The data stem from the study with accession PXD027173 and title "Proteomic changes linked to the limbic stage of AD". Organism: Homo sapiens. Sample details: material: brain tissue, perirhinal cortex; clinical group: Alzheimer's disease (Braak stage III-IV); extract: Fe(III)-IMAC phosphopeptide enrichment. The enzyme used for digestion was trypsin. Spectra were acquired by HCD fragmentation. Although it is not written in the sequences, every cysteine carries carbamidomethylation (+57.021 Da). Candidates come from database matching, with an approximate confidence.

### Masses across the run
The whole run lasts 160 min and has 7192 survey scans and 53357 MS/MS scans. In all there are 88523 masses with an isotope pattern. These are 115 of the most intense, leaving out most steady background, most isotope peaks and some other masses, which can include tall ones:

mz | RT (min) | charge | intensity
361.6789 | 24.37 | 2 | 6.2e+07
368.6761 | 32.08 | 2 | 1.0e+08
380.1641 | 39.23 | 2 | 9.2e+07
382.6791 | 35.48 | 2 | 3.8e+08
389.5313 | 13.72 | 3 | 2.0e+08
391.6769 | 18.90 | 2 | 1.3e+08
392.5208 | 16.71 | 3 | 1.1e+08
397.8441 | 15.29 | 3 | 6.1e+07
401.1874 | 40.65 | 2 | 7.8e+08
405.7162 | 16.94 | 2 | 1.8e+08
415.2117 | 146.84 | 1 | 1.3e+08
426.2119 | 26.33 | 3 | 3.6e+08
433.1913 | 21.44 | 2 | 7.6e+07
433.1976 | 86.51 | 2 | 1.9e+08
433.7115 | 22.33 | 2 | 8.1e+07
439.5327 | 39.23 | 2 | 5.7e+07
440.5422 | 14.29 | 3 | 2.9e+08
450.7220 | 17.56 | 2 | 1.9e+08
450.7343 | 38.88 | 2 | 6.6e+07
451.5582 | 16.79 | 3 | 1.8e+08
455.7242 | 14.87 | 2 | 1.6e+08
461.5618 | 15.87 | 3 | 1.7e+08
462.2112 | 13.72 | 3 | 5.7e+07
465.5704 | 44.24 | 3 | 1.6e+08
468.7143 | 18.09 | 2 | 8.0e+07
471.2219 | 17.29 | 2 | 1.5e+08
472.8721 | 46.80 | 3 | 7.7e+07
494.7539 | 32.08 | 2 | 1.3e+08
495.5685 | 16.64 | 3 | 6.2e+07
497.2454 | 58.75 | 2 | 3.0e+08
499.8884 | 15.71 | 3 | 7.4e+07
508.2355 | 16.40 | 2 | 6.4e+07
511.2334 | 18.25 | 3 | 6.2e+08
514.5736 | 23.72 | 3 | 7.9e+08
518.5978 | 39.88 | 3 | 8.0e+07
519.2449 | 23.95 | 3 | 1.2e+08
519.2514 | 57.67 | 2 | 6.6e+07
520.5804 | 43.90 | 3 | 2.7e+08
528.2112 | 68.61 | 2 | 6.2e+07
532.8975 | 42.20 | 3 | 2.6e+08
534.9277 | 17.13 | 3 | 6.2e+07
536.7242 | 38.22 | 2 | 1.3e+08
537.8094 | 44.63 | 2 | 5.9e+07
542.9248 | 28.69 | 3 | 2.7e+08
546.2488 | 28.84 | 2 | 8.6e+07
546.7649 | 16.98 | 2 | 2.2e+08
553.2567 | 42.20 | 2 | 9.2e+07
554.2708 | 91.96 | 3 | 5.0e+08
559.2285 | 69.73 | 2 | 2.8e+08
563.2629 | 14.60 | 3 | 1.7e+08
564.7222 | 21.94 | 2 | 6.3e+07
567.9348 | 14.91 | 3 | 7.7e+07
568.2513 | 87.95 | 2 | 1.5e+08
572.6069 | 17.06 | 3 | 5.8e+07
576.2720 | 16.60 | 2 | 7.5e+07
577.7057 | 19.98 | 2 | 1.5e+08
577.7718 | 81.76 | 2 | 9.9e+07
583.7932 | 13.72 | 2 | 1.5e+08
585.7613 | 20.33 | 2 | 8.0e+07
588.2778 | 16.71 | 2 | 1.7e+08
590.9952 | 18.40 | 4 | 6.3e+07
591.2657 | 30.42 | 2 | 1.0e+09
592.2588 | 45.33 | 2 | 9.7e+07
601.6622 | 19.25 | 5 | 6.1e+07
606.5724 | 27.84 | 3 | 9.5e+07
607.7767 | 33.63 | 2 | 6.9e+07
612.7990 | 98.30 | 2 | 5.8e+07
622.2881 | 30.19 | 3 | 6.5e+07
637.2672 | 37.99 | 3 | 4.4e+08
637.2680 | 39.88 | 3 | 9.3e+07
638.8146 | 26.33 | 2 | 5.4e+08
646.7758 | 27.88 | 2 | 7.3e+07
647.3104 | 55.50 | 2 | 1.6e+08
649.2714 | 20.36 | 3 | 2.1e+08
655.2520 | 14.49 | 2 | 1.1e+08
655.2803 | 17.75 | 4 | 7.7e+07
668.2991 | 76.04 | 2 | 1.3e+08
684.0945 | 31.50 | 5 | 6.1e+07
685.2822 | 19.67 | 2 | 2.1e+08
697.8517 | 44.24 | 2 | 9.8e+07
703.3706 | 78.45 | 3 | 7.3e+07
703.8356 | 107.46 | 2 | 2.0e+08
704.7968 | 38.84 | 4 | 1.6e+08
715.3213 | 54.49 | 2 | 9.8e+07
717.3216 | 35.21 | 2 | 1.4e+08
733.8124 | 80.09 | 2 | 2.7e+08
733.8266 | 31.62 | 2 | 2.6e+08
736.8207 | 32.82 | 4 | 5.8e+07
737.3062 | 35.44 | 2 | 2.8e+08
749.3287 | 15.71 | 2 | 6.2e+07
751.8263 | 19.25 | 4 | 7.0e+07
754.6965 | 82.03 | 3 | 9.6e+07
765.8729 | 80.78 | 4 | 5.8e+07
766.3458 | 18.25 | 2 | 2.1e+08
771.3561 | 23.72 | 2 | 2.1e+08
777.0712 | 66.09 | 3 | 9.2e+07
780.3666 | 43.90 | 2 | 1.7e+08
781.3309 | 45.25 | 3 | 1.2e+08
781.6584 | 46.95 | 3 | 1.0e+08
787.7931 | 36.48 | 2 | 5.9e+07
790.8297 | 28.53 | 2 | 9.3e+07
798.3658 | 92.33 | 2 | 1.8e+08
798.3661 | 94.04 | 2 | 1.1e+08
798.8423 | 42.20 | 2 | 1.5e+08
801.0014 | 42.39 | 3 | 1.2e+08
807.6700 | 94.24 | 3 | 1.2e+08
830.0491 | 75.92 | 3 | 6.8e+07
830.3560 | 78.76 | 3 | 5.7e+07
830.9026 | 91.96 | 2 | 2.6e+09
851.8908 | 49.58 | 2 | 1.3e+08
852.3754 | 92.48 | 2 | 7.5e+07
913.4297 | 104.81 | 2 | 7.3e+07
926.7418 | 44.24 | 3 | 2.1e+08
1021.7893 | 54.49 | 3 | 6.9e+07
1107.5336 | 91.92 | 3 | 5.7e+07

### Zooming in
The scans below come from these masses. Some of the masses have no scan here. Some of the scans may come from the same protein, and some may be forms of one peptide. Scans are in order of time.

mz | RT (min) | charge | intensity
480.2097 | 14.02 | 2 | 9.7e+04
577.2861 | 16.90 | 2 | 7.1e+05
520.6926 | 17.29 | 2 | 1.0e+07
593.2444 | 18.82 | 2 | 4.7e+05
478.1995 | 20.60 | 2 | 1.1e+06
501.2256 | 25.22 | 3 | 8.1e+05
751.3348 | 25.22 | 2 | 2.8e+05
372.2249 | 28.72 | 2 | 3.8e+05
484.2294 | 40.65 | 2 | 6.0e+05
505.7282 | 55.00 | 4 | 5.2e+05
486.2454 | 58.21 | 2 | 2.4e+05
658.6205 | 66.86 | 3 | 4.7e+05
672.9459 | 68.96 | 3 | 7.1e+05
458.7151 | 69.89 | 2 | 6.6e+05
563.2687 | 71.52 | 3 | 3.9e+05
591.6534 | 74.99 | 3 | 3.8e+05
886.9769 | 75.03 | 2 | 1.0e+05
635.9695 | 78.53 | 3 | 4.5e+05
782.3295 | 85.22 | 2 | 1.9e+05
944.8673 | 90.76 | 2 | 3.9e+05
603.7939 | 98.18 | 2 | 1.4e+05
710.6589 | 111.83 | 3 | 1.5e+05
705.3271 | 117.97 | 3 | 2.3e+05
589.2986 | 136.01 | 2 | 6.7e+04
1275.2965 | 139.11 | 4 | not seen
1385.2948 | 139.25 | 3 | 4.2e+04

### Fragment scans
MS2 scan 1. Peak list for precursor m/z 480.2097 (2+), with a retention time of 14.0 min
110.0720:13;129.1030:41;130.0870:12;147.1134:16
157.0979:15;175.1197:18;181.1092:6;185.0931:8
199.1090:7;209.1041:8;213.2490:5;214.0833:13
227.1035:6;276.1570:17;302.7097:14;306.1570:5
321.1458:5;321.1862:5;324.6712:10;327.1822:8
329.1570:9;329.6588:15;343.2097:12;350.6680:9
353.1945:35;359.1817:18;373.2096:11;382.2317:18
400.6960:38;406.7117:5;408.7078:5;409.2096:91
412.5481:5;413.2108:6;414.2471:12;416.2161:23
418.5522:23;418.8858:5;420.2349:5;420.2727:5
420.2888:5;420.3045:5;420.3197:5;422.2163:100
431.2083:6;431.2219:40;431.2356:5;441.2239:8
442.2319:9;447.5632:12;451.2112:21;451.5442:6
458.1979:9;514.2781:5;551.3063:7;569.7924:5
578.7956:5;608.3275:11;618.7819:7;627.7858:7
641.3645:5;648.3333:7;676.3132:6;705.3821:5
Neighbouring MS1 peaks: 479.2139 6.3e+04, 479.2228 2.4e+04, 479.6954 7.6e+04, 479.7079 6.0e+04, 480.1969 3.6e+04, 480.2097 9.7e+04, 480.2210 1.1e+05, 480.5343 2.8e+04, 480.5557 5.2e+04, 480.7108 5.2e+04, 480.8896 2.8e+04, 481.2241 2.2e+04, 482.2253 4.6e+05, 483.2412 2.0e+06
Peak identities: 110.0720 [immonium H], 175.1197 [y1], 276.1570 [y5^2], 343.2097 [y3], 353.1945 [y7^2], 414.2471 [y4], 431.2219 [parent-H3PO4^2], 551.3063 [y5], 608.3275 [y6], 705.3821 [y7]
Candidate: SS(+79.97)PGHAPAR
Confidence: low
Alternatives: S(+79.97)SPGHAPAR (low)
From: D site-binding protein (DBP, Q10586)

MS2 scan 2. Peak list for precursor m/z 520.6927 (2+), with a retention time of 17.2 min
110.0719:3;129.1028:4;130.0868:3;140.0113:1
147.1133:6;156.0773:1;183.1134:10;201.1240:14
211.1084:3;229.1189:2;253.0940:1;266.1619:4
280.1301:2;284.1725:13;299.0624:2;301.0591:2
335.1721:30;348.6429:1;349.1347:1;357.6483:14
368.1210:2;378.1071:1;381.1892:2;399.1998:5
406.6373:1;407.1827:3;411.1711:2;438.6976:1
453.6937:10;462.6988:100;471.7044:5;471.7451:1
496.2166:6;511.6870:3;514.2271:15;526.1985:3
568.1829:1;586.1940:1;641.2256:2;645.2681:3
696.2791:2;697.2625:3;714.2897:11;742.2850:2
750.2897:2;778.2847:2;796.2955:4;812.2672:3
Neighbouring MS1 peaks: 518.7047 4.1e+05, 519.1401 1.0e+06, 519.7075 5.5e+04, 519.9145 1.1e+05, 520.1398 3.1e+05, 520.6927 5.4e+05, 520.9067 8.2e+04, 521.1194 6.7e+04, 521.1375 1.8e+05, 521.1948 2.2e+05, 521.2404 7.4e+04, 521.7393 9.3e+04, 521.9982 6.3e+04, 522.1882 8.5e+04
Peak identities: 110.0719 [immonium H], 129.1028 [y1-H2O], 130.0868 [y1-NH3], 147.1133 [y1], 201.1240 [a2], 211.1084 [b2-H2O], 229.1189 [b2], 266.1619 [y2-H2O], 284.1725 [y2], 357.6483 [y6-H3PO4^2], 368.1210 [a3], 378.1071 [b3-H2O], 381.1892 [y3-H2O], 399.1998 [y3], 406.6373 [y6^2], 407.1827 [y7-H3PO4^2], 471.7044 [parent-H3PO4^2], 496.2166 [y4-H2O], 511.6870 [parent-H2O^2], 514.2271 [y4], 645.2681 [y5], 714.2897 [y6-H3PO4], 796.2955 [b7-H3PO4], 812.2672 [y6]
Candidate: EVS(+79.97)MDDHK
Confidence: very high
From: Sodium/potassium-transporting ATPase subunit alpha-1 (ATP1A1, P05023)

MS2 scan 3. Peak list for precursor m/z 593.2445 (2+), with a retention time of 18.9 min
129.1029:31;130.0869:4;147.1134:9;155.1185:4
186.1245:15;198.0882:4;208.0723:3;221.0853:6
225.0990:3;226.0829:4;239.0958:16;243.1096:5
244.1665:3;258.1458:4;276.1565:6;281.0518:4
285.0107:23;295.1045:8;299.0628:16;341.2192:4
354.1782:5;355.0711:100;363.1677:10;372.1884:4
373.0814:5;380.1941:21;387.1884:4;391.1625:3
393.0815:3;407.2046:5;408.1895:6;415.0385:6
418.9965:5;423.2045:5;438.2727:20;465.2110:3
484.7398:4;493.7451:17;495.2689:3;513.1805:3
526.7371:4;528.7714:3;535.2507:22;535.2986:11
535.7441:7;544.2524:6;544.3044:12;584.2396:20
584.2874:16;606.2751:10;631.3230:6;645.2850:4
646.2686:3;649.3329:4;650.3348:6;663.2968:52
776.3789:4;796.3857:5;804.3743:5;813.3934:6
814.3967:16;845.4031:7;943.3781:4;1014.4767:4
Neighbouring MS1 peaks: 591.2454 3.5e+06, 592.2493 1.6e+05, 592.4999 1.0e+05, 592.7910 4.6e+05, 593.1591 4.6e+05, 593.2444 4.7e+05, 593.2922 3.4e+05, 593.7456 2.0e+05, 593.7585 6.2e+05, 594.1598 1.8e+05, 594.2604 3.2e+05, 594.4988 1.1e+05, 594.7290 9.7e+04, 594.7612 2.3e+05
Peak identities: 129.1029 [y1-H2O], 130.0869 [y1-NH3], 147.1134 [y1], 225.0990 [b2-H2O], 226.0829 [b2-NH3], 243.1096 [b2], 258.1458 [y2-H2O], 276.1565 [y2], 372.1884 [internal LGSN], 387.1884 [y3-H2O], 393.0815 [b3-NH3], 423.2045 [y8-H3PO4^2], 544.2524 [parent-H3PO4^2], 584.2396 [parent-H2O^2], 606.2751 [y5], 645.2850 [y6-H2O], 646.2686 [y6-NH3], 663.2968 [y6], 776.3789 [y7], 845.4031 [y8-H3PO4], 943.3781 [y8]
Candidate: QNS(+79.97)LGSNEEK
Confidence: very high
From: WW domain-binding protein 4 (WBP4, O75554)

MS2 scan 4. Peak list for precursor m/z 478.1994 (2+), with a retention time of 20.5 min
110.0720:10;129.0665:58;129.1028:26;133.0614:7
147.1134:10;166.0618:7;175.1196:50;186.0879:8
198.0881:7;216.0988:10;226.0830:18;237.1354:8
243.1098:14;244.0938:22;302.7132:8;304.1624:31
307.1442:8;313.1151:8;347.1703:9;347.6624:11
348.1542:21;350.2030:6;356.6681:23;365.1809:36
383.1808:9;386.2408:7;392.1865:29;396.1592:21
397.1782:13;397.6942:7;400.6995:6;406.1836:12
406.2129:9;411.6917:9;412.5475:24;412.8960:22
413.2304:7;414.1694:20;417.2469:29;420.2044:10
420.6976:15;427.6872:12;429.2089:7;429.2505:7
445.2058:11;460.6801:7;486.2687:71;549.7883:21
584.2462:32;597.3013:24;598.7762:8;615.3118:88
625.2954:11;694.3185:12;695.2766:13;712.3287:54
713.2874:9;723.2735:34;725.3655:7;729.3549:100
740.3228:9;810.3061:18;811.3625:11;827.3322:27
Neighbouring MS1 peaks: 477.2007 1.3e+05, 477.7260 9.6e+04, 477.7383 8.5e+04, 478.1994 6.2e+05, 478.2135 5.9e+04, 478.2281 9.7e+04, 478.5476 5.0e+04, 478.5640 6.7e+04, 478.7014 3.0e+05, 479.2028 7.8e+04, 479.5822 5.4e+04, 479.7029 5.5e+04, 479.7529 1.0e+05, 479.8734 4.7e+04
Peak identities: 129.0665 [b2], 175.1196 [y1], 186.0879 [internal AN], 216.0988 [internal NE-CO], 226.0830 [b3-NH3], 243.1098 [b3], 244.0938 [internal NE], 304.1624 [y2], 365.1809 [y6-H3PO4^2], 400.6995 [y7-H3PO4^2], 414.1694 [y6^2], 417.2469 [y3], 429.2089 [parent-H3PO4^2], 486.2687 [y4-H3PO4], 584.2462 [y4], 615.3118 [y5-H3PO4], 695.2766 [y5-H2O], 713.2874 [y5], 729.3549 [y6-H3PO4], 810.3061 [y6-NH3], 827.3322 [y6]
Candidate: GANES(+79.97)LER
Confidence: very high
From: Alpha-internexin (INA, Q16352)

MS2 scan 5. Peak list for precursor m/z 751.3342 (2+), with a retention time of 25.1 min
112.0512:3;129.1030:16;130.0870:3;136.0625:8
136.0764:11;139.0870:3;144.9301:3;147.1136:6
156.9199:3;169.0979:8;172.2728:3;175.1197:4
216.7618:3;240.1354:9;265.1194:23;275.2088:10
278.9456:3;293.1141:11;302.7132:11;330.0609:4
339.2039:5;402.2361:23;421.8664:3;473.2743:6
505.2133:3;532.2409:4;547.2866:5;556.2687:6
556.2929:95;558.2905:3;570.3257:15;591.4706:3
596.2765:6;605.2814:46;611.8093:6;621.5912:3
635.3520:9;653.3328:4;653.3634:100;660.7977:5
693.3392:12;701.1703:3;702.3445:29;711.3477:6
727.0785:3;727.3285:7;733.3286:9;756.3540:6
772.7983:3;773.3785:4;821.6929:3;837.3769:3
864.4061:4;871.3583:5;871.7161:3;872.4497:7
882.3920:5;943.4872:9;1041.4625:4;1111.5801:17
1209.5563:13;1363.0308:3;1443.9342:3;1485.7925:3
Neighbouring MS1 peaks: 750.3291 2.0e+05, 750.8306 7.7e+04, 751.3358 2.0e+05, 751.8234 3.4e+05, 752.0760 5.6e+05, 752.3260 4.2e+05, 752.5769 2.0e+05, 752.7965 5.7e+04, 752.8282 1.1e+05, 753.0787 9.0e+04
Peak identities: 129.1030 [y1-H2O], 130.0870 [y1-NH3], 136.0764 [immonium Y], 147.1136 [y1], 169.0979 [internal PA], 240.1354 [internal PAA], 265.1194 [a2], 275.2088 [y2], 293.1141 [b2], 339.2039 [internal PAAV], 532.2409 [b5], 556.2929 [y11-H3PO4^2], 558.2905 [y5-NH3], 596.2765 [y11-H2O^2], 605.2814 [y11^2], 660.7977 [y12-H2O^2], 702.3445 [parent-H3PO4^2], 773.3785 [y7-H3PO4], 871.3583 [y7], 872.4497 [y8-H3PO4], 943.4872 [y9-H3PO4], 1041.4625 [y9], 1111.5801 [y11-H3PO4], 1209.5563 [y11]
Candidate: YEPAAVS(+79.97)EQGDKK
Confidence: very high
From: Sodium/potassium-transporting ATPase subunit alpha-1 (ATP1A1, P05023)

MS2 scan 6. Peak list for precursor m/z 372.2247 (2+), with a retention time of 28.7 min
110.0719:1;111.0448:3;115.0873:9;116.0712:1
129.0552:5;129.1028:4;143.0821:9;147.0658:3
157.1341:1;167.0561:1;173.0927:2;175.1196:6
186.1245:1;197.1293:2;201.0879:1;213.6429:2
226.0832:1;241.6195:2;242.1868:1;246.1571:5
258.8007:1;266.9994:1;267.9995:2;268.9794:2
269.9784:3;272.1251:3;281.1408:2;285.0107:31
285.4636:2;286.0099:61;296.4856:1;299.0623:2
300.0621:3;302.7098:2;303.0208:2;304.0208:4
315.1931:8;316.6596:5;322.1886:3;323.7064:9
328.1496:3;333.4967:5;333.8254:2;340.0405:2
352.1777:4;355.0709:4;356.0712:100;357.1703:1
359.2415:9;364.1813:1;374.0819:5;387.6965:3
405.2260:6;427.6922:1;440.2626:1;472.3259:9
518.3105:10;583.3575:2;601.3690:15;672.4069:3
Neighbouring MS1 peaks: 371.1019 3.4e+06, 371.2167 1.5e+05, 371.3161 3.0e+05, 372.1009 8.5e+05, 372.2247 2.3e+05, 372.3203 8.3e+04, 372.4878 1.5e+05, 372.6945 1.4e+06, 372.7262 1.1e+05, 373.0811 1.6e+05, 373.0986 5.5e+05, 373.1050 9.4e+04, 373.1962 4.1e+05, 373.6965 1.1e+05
Peak identities: 115.0873 [a2], 143.0821 [b2], 175.1196 [y1], 246.1571 [y2], 272.1251 [b3], 359.2415 [y3], 472.3259 [y4], 583.3575 [y5-H2O], 601.3690 [y5], 672.4069 [y6]
Candidate: AAEILAR
Confidence: moderate
Alternatives: AAELLAR (very low)
From: Sodium/potassium-transporting ATPase subunit alpha-1 (ATP1A1, P05023) (or a close relative)

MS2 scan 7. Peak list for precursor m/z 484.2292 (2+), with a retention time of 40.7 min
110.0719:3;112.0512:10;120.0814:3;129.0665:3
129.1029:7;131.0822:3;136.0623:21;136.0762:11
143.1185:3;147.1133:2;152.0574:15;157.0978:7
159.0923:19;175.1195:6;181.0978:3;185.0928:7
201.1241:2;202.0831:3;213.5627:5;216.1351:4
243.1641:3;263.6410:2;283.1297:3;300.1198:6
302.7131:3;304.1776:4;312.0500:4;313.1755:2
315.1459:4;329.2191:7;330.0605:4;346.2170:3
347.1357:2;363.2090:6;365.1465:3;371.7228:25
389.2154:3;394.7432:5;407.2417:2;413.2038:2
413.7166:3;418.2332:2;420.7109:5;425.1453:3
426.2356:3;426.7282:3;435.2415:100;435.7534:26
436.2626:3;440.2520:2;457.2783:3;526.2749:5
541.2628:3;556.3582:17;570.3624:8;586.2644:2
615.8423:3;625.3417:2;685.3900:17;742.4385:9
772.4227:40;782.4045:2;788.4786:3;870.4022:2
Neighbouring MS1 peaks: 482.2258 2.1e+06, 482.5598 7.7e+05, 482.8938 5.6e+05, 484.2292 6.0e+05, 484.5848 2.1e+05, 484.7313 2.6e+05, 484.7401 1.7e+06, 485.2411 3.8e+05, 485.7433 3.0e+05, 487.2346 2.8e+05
Peak identities: 129.1029 [y1-H2O], 147.1133 [y1], 157.0978 [a2], 185.0928 [b2], 216.1351 [y2-H3PO4], 300.1198 [b3], 329.2191 [y3-H3PO4], 413.2038 [b4], 435.2415 [parent-H3PO4^2], 457.2783 [y4-H3PO4], 541.2628 [b5], 570.3624 [y5-H3PO4], 685.3900 [y6-H3PO4], 772.4227 [y7-H3PO4], 870.4022 [y7]
Candidate: PSDLQLS(+79.97)K
Confidence: very high
From: Membrane protein MLC1 (MLC1, Q15049)

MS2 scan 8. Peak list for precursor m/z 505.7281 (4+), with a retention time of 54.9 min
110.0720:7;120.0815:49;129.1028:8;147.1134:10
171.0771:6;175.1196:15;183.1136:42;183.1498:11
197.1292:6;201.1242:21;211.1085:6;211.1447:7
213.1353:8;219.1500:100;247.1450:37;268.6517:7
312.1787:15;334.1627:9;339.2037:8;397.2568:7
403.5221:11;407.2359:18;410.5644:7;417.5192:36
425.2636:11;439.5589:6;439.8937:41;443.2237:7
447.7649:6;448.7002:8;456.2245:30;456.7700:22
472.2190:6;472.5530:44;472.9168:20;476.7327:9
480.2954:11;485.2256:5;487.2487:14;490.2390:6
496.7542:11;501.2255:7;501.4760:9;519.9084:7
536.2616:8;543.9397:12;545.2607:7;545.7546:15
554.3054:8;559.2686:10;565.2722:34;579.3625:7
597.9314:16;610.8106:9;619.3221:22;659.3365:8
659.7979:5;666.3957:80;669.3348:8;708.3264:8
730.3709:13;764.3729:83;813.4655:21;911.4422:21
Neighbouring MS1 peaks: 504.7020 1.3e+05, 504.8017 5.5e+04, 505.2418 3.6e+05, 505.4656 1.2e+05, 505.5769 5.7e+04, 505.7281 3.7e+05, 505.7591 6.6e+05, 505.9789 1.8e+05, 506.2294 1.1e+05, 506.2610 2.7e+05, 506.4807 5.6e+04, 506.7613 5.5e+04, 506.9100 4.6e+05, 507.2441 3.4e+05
Peak identities: 110.0720 [immonium H], 175.1196 [y1], 201.1242 [a2], 211.1085 [b2-H2O], 213.1353 [y3^2], 268.6517 [y4-H2O^2], 312.1787 [y2], 425.2636 [y3], 443.2237 [y10^3], 448.7002 [y14^4], 501.2255 [parent-H2O^4], 501.4760 [parent-NH3^4], 519.9084 [y12^3], 554.3054 [y4], 597.9314 [y14^3], 669.3348 [y5], 730.3709 [y12-H3PO4^2]
Candidate: EVSM(+15.99)DDHKLS(+79.97)LDELHR
Confidence: high
From: Sodium/potassium-transporting ATPase subunit alpha-1 (ATP1A1, P05023)

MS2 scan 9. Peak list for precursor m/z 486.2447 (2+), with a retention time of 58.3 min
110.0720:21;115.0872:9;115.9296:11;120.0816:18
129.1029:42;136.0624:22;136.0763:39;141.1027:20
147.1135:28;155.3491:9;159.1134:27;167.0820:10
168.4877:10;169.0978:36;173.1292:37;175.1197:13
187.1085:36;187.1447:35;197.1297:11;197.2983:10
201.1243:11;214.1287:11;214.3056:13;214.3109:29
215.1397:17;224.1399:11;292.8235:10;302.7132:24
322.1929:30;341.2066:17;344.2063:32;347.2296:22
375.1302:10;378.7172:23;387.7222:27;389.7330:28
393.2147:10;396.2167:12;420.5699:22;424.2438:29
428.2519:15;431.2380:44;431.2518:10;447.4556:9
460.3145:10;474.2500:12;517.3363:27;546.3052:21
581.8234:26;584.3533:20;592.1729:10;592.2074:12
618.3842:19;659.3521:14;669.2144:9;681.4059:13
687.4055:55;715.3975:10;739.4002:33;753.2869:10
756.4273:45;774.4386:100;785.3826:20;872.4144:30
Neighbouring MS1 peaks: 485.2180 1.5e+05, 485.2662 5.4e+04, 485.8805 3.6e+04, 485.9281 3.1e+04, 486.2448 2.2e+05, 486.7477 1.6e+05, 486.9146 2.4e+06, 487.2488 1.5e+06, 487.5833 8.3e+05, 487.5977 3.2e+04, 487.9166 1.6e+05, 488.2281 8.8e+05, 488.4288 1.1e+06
Peak identities: 129.1029 [y1-H2O], 147.1135 [y1], 159.1134 [a2], 169.0978 [b2-H2O], 187.1085 [b2], 344.2063 [y7-H3PO4^2], 347.2296 [y3], 387.7222 [y8-H3PO4^2], 460.3145 [y4], 517.3363 [y5], 618.3842 [y6], 687.4055 [y7-H3PO4], 774.4386 [y8-H3PO4], 785.3826 [y7], 872.4144 [y8]
Candidate: VSS(+79.97)TGLSLK
Confidence: very high
From: Alpha-internexin (INA, Q16352)

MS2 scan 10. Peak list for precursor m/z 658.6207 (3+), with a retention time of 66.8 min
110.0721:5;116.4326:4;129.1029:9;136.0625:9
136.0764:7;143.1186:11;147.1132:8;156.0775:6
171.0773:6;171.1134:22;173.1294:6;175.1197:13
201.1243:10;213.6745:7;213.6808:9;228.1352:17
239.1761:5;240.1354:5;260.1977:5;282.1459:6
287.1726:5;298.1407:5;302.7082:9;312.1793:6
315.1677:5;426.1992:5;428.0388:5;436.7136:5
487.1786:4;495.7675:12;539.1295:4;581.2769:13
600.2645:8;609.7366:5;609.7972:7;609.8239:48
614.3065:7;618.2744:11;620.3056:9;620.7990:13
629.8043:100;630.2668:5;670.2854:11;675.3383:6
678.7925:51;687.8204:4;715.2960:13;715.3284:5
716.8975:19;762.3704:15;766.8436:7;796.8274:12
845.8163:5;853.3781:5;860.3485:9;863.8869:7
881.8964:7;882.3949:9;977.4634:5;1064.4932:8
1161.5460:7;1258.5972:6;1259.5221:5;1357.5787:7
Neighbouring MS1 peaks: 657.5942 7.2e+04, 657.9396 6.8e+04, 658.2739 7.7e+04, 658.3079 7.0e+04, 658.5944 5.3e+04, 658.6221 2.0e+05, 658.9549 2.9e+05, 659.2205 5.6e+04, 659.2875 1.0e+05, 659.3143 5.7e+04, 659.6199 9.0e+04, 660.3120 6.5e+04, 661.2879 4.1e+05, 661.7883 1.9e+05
Peak identities: 110.0721 [immonium H], 143.1186 [a2], 171.1134 [b2], 175.1197 [y1], 228.1352 [b3], 282.1459 [internal PPS], 287.1726 [a4], 312.1793 [y2], 315.1677 [b4], 581.2769 [y10-H3PO4^2], 600.2645 [b7-H2O], 618.2744 [b7], 629.8043 [y11-H3PO4^2], 630.2668 [y10^2], 670.2854 [y11-NH3^2], 675.3383 [y5-H3PO4], 678.7925 [y11^2], 715.3284 [b8], 762.3704 [y6-H3PO4], 853.3781 [y16-H3PO4^2], 860.3485 [y6], 881.8964 [y17-H3PO4^2], 882.3949 [y17-H3PO4^2 iso1], 977.4634 [y8-H3PO4], 1064.4932 [y9-H3PO4], 1161.5460 [y10-H3PO4], 1258.5972 [y11-H3PO4], 1259.5221 [y10]
Candidate: LGGSTSDPPSSQSFS(+79.97)FHR
Confidence: high
From: Beta-1-syntrophin (SNTB1, Q13884)

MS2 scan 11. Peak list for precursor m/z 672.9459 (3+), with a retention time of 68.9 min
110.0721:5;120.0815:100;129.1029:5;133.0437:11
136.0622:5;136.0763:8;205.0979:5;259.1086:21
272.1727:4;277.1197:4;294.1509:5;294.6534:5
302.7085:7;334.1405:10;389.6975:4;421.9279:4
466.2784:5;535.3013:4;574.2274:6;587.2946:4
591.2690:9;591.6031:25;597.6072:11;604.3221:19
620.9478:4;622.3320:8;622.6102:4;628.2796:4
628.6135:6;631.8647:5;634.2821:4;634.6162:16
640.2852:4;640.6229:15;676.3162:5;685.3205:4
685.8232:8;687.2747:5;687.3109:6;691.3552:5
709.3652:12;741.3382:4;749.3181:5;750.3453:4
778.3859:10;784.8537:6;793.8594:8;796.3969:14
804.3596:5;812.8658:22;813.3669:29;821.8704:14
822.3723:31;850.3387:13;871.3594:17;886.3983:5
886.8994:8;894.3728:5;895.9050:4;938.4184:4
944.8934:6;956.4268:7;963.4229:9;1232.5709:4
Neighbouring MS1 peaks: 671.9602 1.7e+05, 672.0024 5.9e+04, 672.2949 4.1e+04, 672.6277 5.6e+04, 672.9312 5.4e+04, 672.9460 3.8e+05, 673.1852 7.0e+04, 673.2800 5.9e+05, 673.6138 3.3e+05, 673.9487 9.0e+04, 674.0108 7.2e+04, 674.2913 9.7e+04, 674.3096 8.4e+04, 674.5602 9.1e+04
Peak identities: 110.0721 [immonium H], 120.0815 [immonium F], 129.1029 [y1-H2O], 133.0437 [immonium C(cam)], 136.0763 [immonium Y], 205.0979 [internal FG], 259.1086 [b2-H2O], 277.1197 [b2], 334.1405 [b3], 466.2784 [y3], 535.3013 [y4-H3PO4], 622.3320 [y5-H3PO4], 640.2852 [parent-H3PO4^3], 685.3205 [y11-H3PO4^2], 687.2747 [b6], 709.3652 [y6-H3PO4], 796.3969 [y7-H3PO4], 821.8704 [y14-H3PO4^2], 850.3387 [b7], 894.3728 [y7], 956.4268 [y8-H3PO4], 963.4229 [b8], 1232.5709 [y10-H3PO4]
Candidate: (+42.01)-SFGSEHYLCSSSS(+79.97)YRK
Confidence: moderate
Alternatives: (+42.01)-SFGSEHYLCSSS(+79.97)SYRK (very low)
From: Alpha-internexin (INA, Q16352)

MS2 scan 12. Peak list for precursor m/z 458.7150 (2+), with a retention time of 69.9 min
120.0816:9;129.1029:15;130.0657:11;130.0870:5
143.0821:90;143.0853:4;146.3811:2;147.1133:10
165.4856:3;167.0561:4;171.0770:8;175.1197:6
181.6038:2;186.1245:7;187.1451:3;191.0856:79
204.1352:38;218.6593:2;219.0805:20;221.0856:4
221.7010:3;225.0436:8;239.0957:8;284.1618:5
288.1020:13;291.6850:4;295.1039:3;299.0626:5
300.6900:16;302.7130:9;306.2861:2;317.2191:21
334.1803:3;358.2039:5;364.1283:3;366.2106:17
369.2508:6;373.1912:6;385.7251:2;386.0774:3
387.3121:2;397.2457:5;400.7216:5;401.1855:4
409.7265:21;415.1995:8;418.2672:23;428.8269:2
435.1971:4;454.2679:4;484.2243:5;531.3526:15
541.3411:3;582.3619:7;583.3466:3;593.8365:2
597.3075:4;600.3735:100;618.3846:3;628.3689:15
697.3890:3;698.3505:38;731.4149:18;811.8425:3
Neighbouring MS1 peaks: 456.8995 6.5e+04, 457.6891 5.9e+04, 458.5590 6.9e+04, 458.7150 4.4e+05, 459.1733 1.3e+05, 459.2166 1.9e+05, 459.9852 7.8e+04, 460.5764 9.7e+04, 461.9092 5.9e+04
Peak identities: 129.1029 [y1-H2O], 130.0870 [y1-NH3], 147.1133 [y1], 186.1245 [y2-H2O], 191.0856 [a2], 204.1352 [y2], 219.0805 [b2], 288.1020 [b3-H3PO4], 300.6900 [y6-H3PO4^2], 317.2191 [y3], 366.2106 [y7-H3PO4^2], 386.0774 [b3], 401.1855 [b4-H3PO4], 409.7265 [parent-H3PO4^2], 415.1995 [y7^2], 418.2672 [y4], 531.3526 [y5], 600.3735 [y6-H3PO4], 698.3505 [y6], 731.4149 [y7-H3PO4]
Candidate: SMS(+79.97)LTLGK
Confidence: very high
From: Inositol 1,4,5-triphosphate receptor associated 1 (IRAG1, Q9Y6F6)

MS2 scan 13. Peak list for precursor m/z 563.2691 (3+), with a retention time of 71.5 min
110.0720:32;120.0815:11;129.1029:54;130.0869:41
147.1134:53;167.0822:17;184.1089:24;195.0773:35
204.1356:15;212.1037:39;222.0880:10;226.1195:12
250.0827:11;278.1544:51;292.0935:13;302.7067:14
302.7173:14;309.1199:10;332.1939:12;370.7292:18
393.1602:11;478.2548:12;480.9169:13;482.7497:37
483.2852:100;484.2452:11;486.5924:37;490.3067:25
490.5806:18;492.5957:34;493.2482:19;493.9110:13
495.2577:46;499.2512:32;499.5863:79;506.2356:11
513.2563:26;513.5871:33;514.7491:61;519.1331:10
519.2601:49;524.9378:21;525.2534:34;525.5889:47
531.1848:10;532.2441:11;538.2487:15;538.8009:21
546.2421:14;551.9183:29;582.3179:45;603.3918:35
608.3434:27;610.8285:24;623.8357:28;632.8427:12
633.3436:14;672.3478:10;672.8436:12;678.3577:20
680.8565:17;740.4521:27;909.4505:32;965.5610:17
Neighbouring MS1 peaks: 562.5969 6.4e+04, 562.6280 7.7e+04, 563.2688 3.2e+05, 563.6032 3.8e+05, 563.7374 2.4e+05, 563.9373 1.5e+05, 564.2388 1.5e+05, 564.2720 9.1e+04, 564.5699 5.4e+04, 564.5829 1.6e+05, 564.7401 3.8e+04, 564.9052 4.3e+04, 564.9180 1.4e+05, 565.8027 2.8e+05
Peak identities: 110.0720 [immonium H], 129.1029 [y1-H2O], 130.0869 [y1-NH3], 147.1134 [y1], 184.1089 [a2], 195.0773 [b2-NH3], 212.1037 [b2], 278.1544 [y2], 309.1199 [b3-NH3], 370.7292 [y6^2], 483.2852 [y8^2], 490.3067 [y4], 525.2534 [y13^3], 525.5889 [y13^3 iso1], 538.8009 [y9-H2O^2], 582.3179 [y10-H3PO4^2], 603.3918 [y5], 632.8427 [y11-H3PO4^2], 633.3436 [y11-H3PO4^2 iso1], 740.4521 [y6], 965.5610 [y8]
Candidate: NPNTS(+79.97)EPQHLLVMK
Confidence: high
From: Sodium/potassium-transporting ATPase subunit alpha-1 (ATP1A1, P05023)

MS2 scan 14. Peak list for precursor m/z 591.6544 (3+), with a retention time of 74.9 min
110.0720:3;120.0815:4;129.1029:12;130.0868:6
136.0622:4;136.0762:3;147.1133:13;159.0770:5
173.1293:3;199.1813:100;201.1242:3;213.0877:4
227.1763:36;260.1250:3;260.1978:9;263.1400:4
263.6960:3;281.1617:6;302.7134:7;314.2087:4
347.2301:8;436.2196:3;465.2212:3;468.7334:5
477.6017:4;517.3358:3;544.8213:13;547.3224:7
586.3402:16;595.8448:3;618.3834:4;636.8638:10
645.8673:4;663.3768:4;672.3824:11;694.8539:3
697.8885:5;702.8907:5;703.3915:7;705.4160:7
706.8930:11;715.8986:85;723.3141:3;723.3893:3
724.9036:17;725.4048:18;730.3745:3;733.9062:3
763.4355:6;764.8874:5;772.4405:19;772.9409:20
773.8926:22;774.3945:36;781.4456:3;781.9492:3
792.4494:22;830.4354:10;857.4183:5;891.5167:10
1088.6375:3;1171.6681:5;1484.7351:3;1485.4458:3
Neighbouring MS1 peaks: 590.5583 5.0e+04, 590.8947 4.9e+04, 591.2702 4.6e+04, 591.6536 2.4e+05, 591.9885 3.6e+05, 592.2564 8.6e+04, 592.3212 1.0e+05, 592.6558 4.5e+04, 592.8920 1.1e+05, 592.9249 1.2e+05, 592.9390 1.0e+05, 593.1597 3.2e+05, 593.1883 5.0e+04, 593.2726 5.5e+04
Against scan 9, the neutral mass is about 801.47 Da heavier. The peaks in common include scan 9's y1, y3, y5 and y6.
Peak identities: 129.1029 [y1-H2O], 130.0868 [y1-NH3], 147.1133 [y1], 159.0770 [internal SA], 173.1293 [internal LS-CO], 199.1813 [a2], 201.1242 [internal LS], 227.1763 [b2], 260.1250 [internal SAT], 260.1978 [y2], 314.2087 [b3], 347.2301 [y3], 517.3358 [y5], 544.8213 [y11-H3PO4^2], 618.3834 [y6], 645.8673 [y13-H3PO4^2], 694.8539 [y13^2], 705.4160 [y7], 724.9036 [y15-H3PO4^2], 725.4048 [y15-H3PO4^2 iso1], 730.3745 [y14^2], 764.8874 [y15-H2O^2], 773.8926 [y15^2], 774.3945 [y15^2 iso1], 781.4456 [y16-H3PO4^2], 781.9492 [y16-H3PO4^2 iso1], 792.4494 [y8], 830.4354 [y16^2], 891.5167 [y9], 1088.6375 [y11-H3PO4]
Candidate: ILSATTS(+79.97)KVSSTGLSLK
Confidence: high
Alternatives: ILSAT(+79.97)TSKVSSTGLSLK (very low)
From: Alpha-internexin (INA, Q16352)

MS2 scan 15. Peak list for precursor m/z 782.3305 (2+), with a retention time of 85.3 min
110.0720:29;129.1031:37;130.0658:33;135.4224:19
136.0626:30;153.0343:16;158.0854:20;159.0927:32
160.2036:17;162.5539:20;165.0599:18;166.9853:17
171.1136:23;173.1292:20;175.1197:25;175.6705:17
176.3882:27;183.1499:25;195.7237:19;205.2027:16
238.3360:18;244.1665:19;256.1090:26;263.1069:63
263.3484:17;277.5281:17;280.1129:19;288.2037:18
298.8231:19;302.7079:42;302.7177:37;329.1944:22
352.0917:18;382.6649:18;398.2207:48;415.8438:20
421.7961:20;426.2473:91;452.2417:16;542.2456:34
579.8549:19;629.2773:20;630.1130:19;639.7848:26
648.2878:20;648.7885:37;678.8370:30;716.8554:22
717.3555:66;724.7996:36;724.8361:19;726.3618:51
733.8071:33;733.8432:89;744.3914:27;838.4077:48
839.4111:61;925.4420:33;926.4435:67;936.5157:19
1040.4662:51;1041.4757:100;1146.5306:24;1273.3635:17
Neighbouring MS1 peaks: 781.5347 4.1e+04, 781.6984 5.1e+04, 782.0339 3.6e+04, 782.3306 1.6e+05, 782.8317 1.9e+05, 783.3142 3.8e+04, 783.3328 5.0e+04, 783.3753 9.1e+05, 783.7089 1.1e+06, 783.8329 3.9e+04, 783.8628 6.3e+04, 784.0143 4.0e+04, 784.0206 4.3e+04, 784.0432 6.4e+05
Peak identities: 159.0927 [immonium W], 171.1136 [b2], 175.1197 [y1], 329.1944 [y3], 426.2473 [y4], 648.2878 [y12-H3PO4^2], 838.4077 [y8], 925.4420 [y9], 1040.4662 [y10]
Candidate: GLS(+79.97)WDSGPEEPGPR
Confidence: very high
From: Inositol 1,4,5-triphosphate receptor associated 1 (IRAG1, Q9Y6F6)

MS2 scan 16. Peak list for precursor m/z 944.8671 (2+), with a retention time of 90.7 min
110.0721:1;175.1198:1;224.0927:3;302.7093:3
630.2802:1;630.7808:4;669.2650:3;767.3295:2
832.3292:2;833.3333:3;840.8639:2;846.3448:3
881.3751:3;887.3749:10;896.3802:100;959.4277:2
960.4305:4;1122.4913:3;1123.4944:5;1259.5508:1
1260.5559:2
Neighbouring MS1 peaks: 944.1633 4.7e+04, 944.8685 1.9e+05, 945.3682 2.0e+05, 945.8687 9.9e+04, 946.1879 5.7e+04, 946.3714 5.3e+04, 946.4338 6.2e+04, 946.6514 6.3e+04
Peak identities: 110.0721 [immonium H], 175.1198 [y1], 630.2802 [y10^2], 669.2650 [b6-H3PO4], 832.3292 [b7-H3PO4], 846.3448 [y7], 959.4277 [y8], 1122.4913 [y9], 1259.5508 [y10]
Candidate: (+42.01)-S(+79.97)FGSEHYLCSSSSYR
Confidence: low
Alternatives: (+42.01)-SFGS(+79.97)EHYLCSSSSYR (very low)
From: Alpha-internexin (INA, Q16352)

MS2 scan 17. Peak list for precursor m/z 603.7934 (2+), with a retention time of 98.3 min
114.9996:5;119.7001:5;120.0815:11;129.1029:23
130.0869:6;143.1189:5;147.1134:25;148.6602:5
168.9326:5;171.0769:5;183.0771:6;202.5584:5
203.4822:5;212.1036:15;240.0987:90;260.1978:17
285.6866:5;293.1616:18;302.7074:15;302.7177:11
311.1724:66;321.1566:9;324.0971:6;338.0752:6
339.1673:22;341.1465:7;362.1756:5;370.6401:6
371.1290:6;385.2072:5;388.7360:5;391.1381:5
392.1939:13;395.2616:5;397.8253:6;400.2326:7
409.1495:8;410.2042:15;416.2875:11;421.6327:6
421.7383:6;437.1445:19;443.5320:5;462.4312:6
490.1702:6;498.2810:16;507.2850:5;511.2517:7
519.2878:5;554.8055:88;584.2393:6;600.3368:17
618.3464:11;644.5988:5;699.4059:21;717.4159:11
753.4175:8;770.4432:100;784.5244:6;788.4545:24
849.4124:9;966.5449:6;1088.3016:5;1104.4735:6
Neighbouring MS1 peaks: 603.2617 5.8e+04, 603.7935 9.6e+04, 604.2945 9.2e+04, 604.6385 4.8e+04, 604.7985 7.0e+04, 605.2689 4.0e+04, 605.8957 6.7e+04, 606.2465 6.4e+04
Peak identities: none made
Candidate: unknown

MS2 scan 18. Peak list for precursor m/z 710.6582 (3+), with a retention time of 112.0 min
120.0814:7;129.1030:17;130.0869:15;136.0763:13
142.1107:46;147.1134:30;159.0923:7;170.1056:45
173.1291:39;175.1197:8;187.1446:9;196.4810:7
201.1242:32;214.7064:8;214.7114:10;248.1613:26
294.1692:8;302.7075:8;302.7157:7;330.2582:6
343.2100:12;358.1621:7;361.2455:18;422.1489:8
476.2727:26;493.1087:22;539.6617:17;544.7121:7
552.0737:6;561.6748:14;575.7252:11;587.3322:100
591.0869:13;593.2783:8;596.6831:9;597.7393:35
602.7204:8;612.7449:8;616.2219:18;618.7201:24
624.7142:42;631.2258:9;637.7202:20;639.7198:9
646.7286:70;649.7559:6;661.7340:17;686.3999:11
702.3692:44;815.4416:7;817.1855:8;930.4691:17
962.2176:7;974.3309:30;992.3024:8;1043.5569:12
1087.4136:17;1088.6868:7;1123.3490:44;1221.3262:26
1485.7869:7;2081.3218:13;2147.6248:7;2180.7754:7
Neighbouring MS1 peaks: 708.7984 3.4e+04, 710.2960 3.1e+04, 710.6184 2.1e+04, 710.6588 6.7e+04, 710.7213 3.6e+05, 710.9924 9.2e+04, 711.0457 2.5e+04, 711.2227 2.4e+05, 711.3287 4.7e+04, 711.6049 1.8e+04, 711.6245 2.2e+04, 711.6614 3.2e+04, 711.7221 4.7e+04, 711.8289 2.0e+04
Peak identities: 120.0814 [immonium F], 175.1197 [y1], 294.1692 [y5^2], 343.2100 [y3], 358.1621 [internal LDE], 587.3322 [y5], 649.7559 [b12-NH3^2], 686.3999 [y6], 815.4416 [y7], 930.4691 [y8], 974.3309 [b9], 1043.5569 [y9], 1087.4136 [b10]
Candidate: KGSM(+15.99)S(+79.97)DSANILDEVPFPAR
Confidence: very low
Alternatives: KGS(+79.97)M(+15.99)SDSANILDEVPFPAR (very low); KGSM(+15.99)SDS(+79.97)ANILDEVPFPAR (very low)
From: Membrane protein MLC1 (MLC1, Q15049)

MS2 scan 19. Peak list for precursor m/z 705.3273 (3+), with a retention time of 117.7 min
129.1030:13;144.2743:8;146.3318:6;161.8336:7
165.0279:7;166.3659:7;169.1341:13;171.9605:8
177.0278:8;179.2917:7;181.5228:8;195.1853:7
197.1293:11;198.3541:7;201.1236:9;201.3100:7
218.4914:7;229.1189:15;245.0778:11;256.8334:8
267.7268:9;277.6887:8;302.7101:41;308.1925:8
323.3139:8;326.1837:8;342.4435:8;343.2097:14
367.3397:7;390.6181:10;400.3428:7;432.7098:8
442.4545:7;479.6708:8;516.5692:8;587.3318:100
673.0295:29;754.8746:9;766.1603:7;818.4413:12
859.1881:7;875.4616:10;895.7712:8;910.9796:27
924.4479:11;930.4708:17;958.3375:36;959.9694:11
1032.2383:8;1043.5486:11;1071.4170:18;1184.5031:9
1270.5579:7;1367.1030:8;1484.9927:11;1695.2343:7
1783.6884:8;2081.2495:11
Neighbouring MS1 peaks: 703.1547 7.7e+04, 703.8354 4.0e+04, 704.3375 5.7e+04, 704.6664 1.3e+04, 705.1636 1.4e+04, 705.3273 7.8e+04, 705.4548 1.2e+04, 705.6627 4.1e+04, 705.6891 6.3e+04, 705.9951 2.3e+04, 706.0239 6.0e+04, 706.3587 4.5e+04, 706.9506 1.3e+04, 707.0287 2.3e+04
Peak identities: 326.1837 [y3-NH3], 343.2097 [y3], 479.6708 [b9^2], 587.3318 [y5], 930.4708 [y8], 958.3375 [b9], 1043.5486 [y9], 1071.4170 [b10], 1184.5031 [b11]
Candidate: KGSMS(+79.97)DSANILDEVPFPAR
Confidence: very low
Alternatives: KGSMSDS(+79.97)ANILDEVPFPAR (very low); KGS(+79.97)MSDSANILDEVPFPAR (very low)
From: Membrane protein MLC1 (MLC1, Q15049)

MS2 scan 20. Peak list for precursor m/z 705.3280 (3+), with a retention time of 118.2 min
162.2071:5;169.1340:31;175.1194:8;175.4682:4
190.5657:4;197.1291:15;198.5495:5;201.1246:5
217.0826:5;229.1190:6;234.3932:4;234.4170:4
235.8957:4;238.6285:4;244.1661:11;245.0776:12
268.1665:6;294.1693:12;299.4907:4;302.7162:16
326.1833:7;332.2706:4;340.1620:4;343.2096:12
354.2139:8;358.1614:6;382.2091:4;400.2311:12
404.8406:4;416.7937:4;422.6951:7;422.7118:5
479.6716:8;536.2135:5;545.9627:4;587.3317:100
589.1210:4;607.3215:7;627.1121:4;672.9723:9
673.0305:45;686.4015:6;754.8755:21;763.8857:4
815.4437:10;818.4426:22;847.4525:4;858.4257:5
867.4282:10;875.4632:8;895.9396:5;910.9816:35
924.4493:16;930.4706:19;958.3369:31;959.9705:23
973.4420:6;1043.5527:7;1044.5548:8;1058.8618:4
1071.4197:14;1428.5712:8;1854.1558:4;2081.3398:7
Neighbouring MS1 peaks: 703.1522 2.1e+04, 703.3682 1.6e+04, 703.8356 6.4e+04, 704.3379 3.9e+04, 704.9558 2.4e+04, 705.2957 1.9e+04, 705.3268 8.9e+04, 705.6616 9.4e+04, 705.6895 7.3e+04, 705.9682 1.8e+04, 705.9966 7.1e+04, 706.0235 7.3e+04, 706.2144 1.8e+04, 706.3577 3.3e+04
Peak identities: 175.1194 [y1], 294.1693 [y5^2], 326.1833 [y3-NH3], 343.2096 [y3], 358.1614 [internal LDE], 479.6716 [b9^2], 536.2135 [b10^2], 587.3317 [y5], 686.4015 [y6], 815.4437 [y7], 930.4706 [y8], 958.3369 [b9], 973.4420 [b10-H3PO4], 1043.5527 [y9], 1044.5548 [y9 iso1], 1071.4197 [b10], 1428.5712 [b13]
Candidate: KGSMSDS(+79.97)ANILDEVPFPAR
Confidence: low
Alternatives: KGSMS(+79.97)DSANILDEVPFPAR (very low); KGS(+79.97)MSDSANILDEVPFPAR (very low)
From: Membrane protein MLC1 (MLC1, Q15049)

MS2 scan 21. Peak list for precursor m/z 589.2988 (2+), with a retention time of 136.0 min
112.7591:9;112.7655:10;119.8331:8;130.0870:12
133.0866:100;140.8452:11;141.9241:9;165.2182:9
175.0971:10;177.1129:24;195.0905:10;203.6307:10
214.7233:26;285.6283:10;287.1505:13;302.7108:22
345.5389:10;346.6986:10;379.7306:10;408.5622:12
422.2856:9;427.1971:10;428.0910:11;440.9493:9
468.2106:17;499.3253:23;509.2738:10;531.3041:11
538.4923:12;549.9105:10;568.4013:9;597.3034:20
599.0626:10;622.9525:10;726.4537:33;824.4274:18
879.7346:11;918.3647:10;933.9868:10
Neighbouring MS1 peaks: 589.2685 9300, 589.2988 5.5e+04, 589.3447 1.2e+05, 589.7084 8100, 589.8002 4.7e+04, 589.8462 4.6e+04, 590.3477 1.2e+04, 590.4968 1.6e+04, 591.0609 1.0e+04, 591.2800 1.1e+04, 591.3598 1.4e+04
Peak identities: 130.0870 [y1-NH3], 427.1971 [y3], 468.2106 [b5], 499.3253 [y5-H3PO4], 597.3034 [y5], 726.4537 [y8-H3PO4], 824.4274 [y8]
Candidate: (-17.03)-QELGGLGIS(+79.97)IK
Confidence: high
From: Beta-1-syntrophin (SNTB1, Q13884)

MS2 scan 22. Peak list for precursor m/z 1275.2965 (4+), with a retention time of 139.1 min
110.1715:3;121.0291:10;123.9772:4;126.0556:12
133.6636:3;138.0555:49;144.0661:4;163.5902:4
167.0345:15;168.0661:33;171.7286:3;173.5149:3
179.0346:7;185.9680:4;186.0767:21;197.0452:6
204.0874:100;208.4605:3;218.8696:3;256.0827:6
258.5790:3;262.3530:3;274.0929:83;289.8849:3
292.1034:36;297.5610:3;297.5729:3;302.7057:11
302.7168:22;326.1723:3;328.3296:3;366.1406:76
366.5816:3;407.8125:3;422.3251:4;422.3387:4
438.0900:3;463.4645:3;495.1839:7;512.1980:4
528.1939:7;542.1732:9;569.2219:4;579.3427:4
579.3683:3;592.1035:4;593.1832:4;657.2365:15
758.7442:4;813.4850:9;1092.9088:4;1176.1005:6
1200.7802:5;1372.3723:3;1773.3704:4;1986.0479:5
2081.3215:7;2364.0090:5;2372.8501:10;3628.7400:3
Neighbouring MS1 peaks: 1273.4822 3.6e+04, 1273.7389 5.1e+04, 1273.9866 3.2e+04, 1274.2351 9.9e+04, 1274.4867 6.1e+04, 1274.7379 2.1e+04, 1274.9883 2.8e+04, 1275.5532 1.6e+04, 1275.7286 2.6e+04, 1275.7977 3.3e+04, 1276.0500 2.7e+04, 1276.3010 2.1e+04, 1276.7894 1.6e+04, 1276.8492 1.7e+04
Peak identities: none made
Candidate: unidentified

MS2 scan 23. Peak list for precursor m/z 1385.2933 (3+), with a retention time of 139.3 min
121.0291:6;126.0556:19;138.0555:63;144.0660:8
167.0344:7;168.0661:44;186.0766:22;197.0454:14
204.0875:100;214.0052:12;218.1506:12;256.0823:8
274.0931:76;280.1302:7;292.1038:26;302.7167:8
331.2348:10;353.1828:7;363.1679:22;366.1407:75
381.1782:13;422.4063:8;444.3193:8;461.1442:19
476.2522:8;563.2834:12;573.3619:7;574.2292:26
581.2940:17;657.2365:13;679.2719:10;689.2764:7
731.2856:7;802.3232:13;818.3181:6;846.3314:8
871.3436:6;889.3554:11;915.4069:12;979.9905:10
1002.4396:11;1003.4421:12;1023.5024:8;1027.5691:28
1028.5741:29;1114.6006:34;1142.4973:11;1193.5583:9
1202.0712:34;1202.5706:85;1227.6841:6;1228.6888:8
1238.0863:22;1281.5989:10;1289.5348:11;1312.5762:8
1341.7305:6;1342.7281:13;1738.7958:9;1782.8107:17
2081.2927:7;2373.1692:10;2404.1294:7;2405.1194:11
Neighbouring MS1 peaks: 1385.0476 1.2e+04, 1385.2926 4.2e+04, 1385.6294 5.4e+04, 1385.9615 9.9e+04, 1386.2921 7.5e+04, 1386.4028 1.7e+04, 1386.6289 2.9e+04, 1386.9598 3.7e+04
Peak identities: 218.1506 [y2], 280.1302 [b3-H3PO4], 331.2348 [y3], 381.1782 [b4-H3PO4], 444.3193 [y4], 461.1442 [b4-H2O], 573.3619 [y5], 574.2292 [b5-H2O], 581.2940 [b6-H3PO4], 679.2719 [b6], 1027.5691 [y9], 1028.5741 [y9 iso1], 1114.6006 [y10], 1193.5583 [y22-NH3^2], 1202.0712 [y22^2], 1202.5706 [y22^2 iso1], 1227.6841 [y11], 1228.6888 [y11 iso1], 1341.7305 [y12]
Candidate: (+42.01)-AS(+79.97)PTLSPDSSSQEALSAPTCSPTSDSENLSPDELELLAK
Confidence: high
From: Isoform 2 of EVI5-like protein (EVI5L, Q96CN4-2) (or a close relative)

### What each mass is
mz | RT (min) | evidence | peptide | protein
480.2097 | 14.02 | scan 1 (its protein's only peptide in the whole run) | SS(+79.97)PGHAPAR (site uncertain) | DBP (rests on one peptide)
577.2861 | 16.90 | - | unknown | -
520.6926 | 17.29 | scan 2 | EVS(+79.97)MDDHK | ATP1A1
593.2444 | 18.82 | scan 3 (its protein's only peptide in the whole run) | QNS(+79.97)LGSNEEK | WBP4 (rests on one peptide)
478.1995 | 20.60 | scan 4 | GANES(+79.97)LER | INA
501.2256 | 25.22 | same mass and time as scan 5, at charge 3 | YEPAAVS(+79.97)EQGDKK | ATP1A1
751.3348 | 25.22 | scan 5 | YEPAAVS(+79.97)EQGDKK | ATP1A1
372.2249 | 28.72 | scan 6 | AAEILAR (I or L uncertain) | ATP1A1 (or a close relative)
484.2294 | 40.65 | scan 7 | PSDLQLS(+79.97)K | MLC1
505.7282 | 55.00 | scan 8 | EVSM(+15.99)DDHKLS(+79.97)LDELHR | ATP1A1
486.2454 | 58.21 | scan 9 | VSS(+79.97)TGLSLK | INA
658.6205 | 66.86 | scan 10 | LGGSTSDPPSSQSFS(+79.97)FHR | SNTB1
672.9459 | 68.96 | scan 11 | (+42.01)-SFGSEHYLCSSSS(+79.97)YRK (site uncertain) | INA
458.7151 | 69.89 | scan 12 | SMS(+79.97)LTLGK | IRAG1
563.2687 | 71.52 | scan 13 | NPNTS(+79.97)EPQHLLVMK | ATP1A1
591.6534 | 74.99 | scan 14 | ILSATTS(+79.97)KVSSTGLSLK (site uncertain) | INA
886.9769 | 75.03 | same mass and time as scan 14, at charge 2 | ILSATTS(+79.97)KVSSTGLSLK (site uncertain) | INA
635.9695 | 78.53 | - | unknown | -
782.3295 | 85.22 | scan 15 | GLS(+79.97)WDSGPEEPGPR | IRAG1
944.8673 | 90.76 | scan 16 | (+42.01)-S(+79.97)FGSEHYLCSSSSYR (site uncertain) | INA
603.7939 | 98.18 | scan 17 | unknown | -
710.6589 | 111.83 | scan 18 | KGSM(+15.99)S(+79.97)DSANILDEVPFPAR (site uncertain) | MLC1
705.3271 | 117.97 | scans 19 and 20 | KGSMSDS(+79.97)ANILDEVPFPAR (site uncertain) | MLC1
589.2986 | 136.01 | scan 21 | (-17.03)-QELGGLGIS(+79.97)IK | SNTB1
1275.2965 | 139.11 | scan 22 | unknown | -
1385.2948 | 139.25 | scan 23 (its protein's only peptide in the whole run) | (+42.01)-AS(+79.97)PTLSPDSSSQEALSAPTCSPTSDSENLSPDELELLAK | EVI5L (or a close relative) (rests on one peptide)

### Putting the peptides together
- Scans 2, 5, 6, 8 and 13: 5 peptides of Sodium/potassium-transporting ATPase subunit alpha-1 (ATP1A1, P05023). These scans cover residues 10-22, 38-53, 68-74 and 495-508 of its 1023 residues. 1 of the peptides could also come from a close relative.
- Scans 4, 9, 11, 14 and 16: 5 peptides of Alpha-internexin (INA, Q16352). These scans cover residues 2-17, 331-338 and 431-447 of its 499 residues.
- Scans 7, 18, 19 and 20: 2 peptides of Membrane protein MLC1 (MLC1, Q15049). These scans cover residues 34-41 and 175-193 of its 377 residues.
- Scans 10 and 21: 2 peptides of Beta-1-syntrophin (SNTB1, Q13884). These scans cover residues 118-128 and 222-239 of its 538 residues.
- Scans 12 and 15: 2 peptides of Inositol 1,4,5-triphosphate receptor associated 1 (IRAG1, Q9Y6F6). These scans cover residues 384-397 and 674-681 of its 904 residues.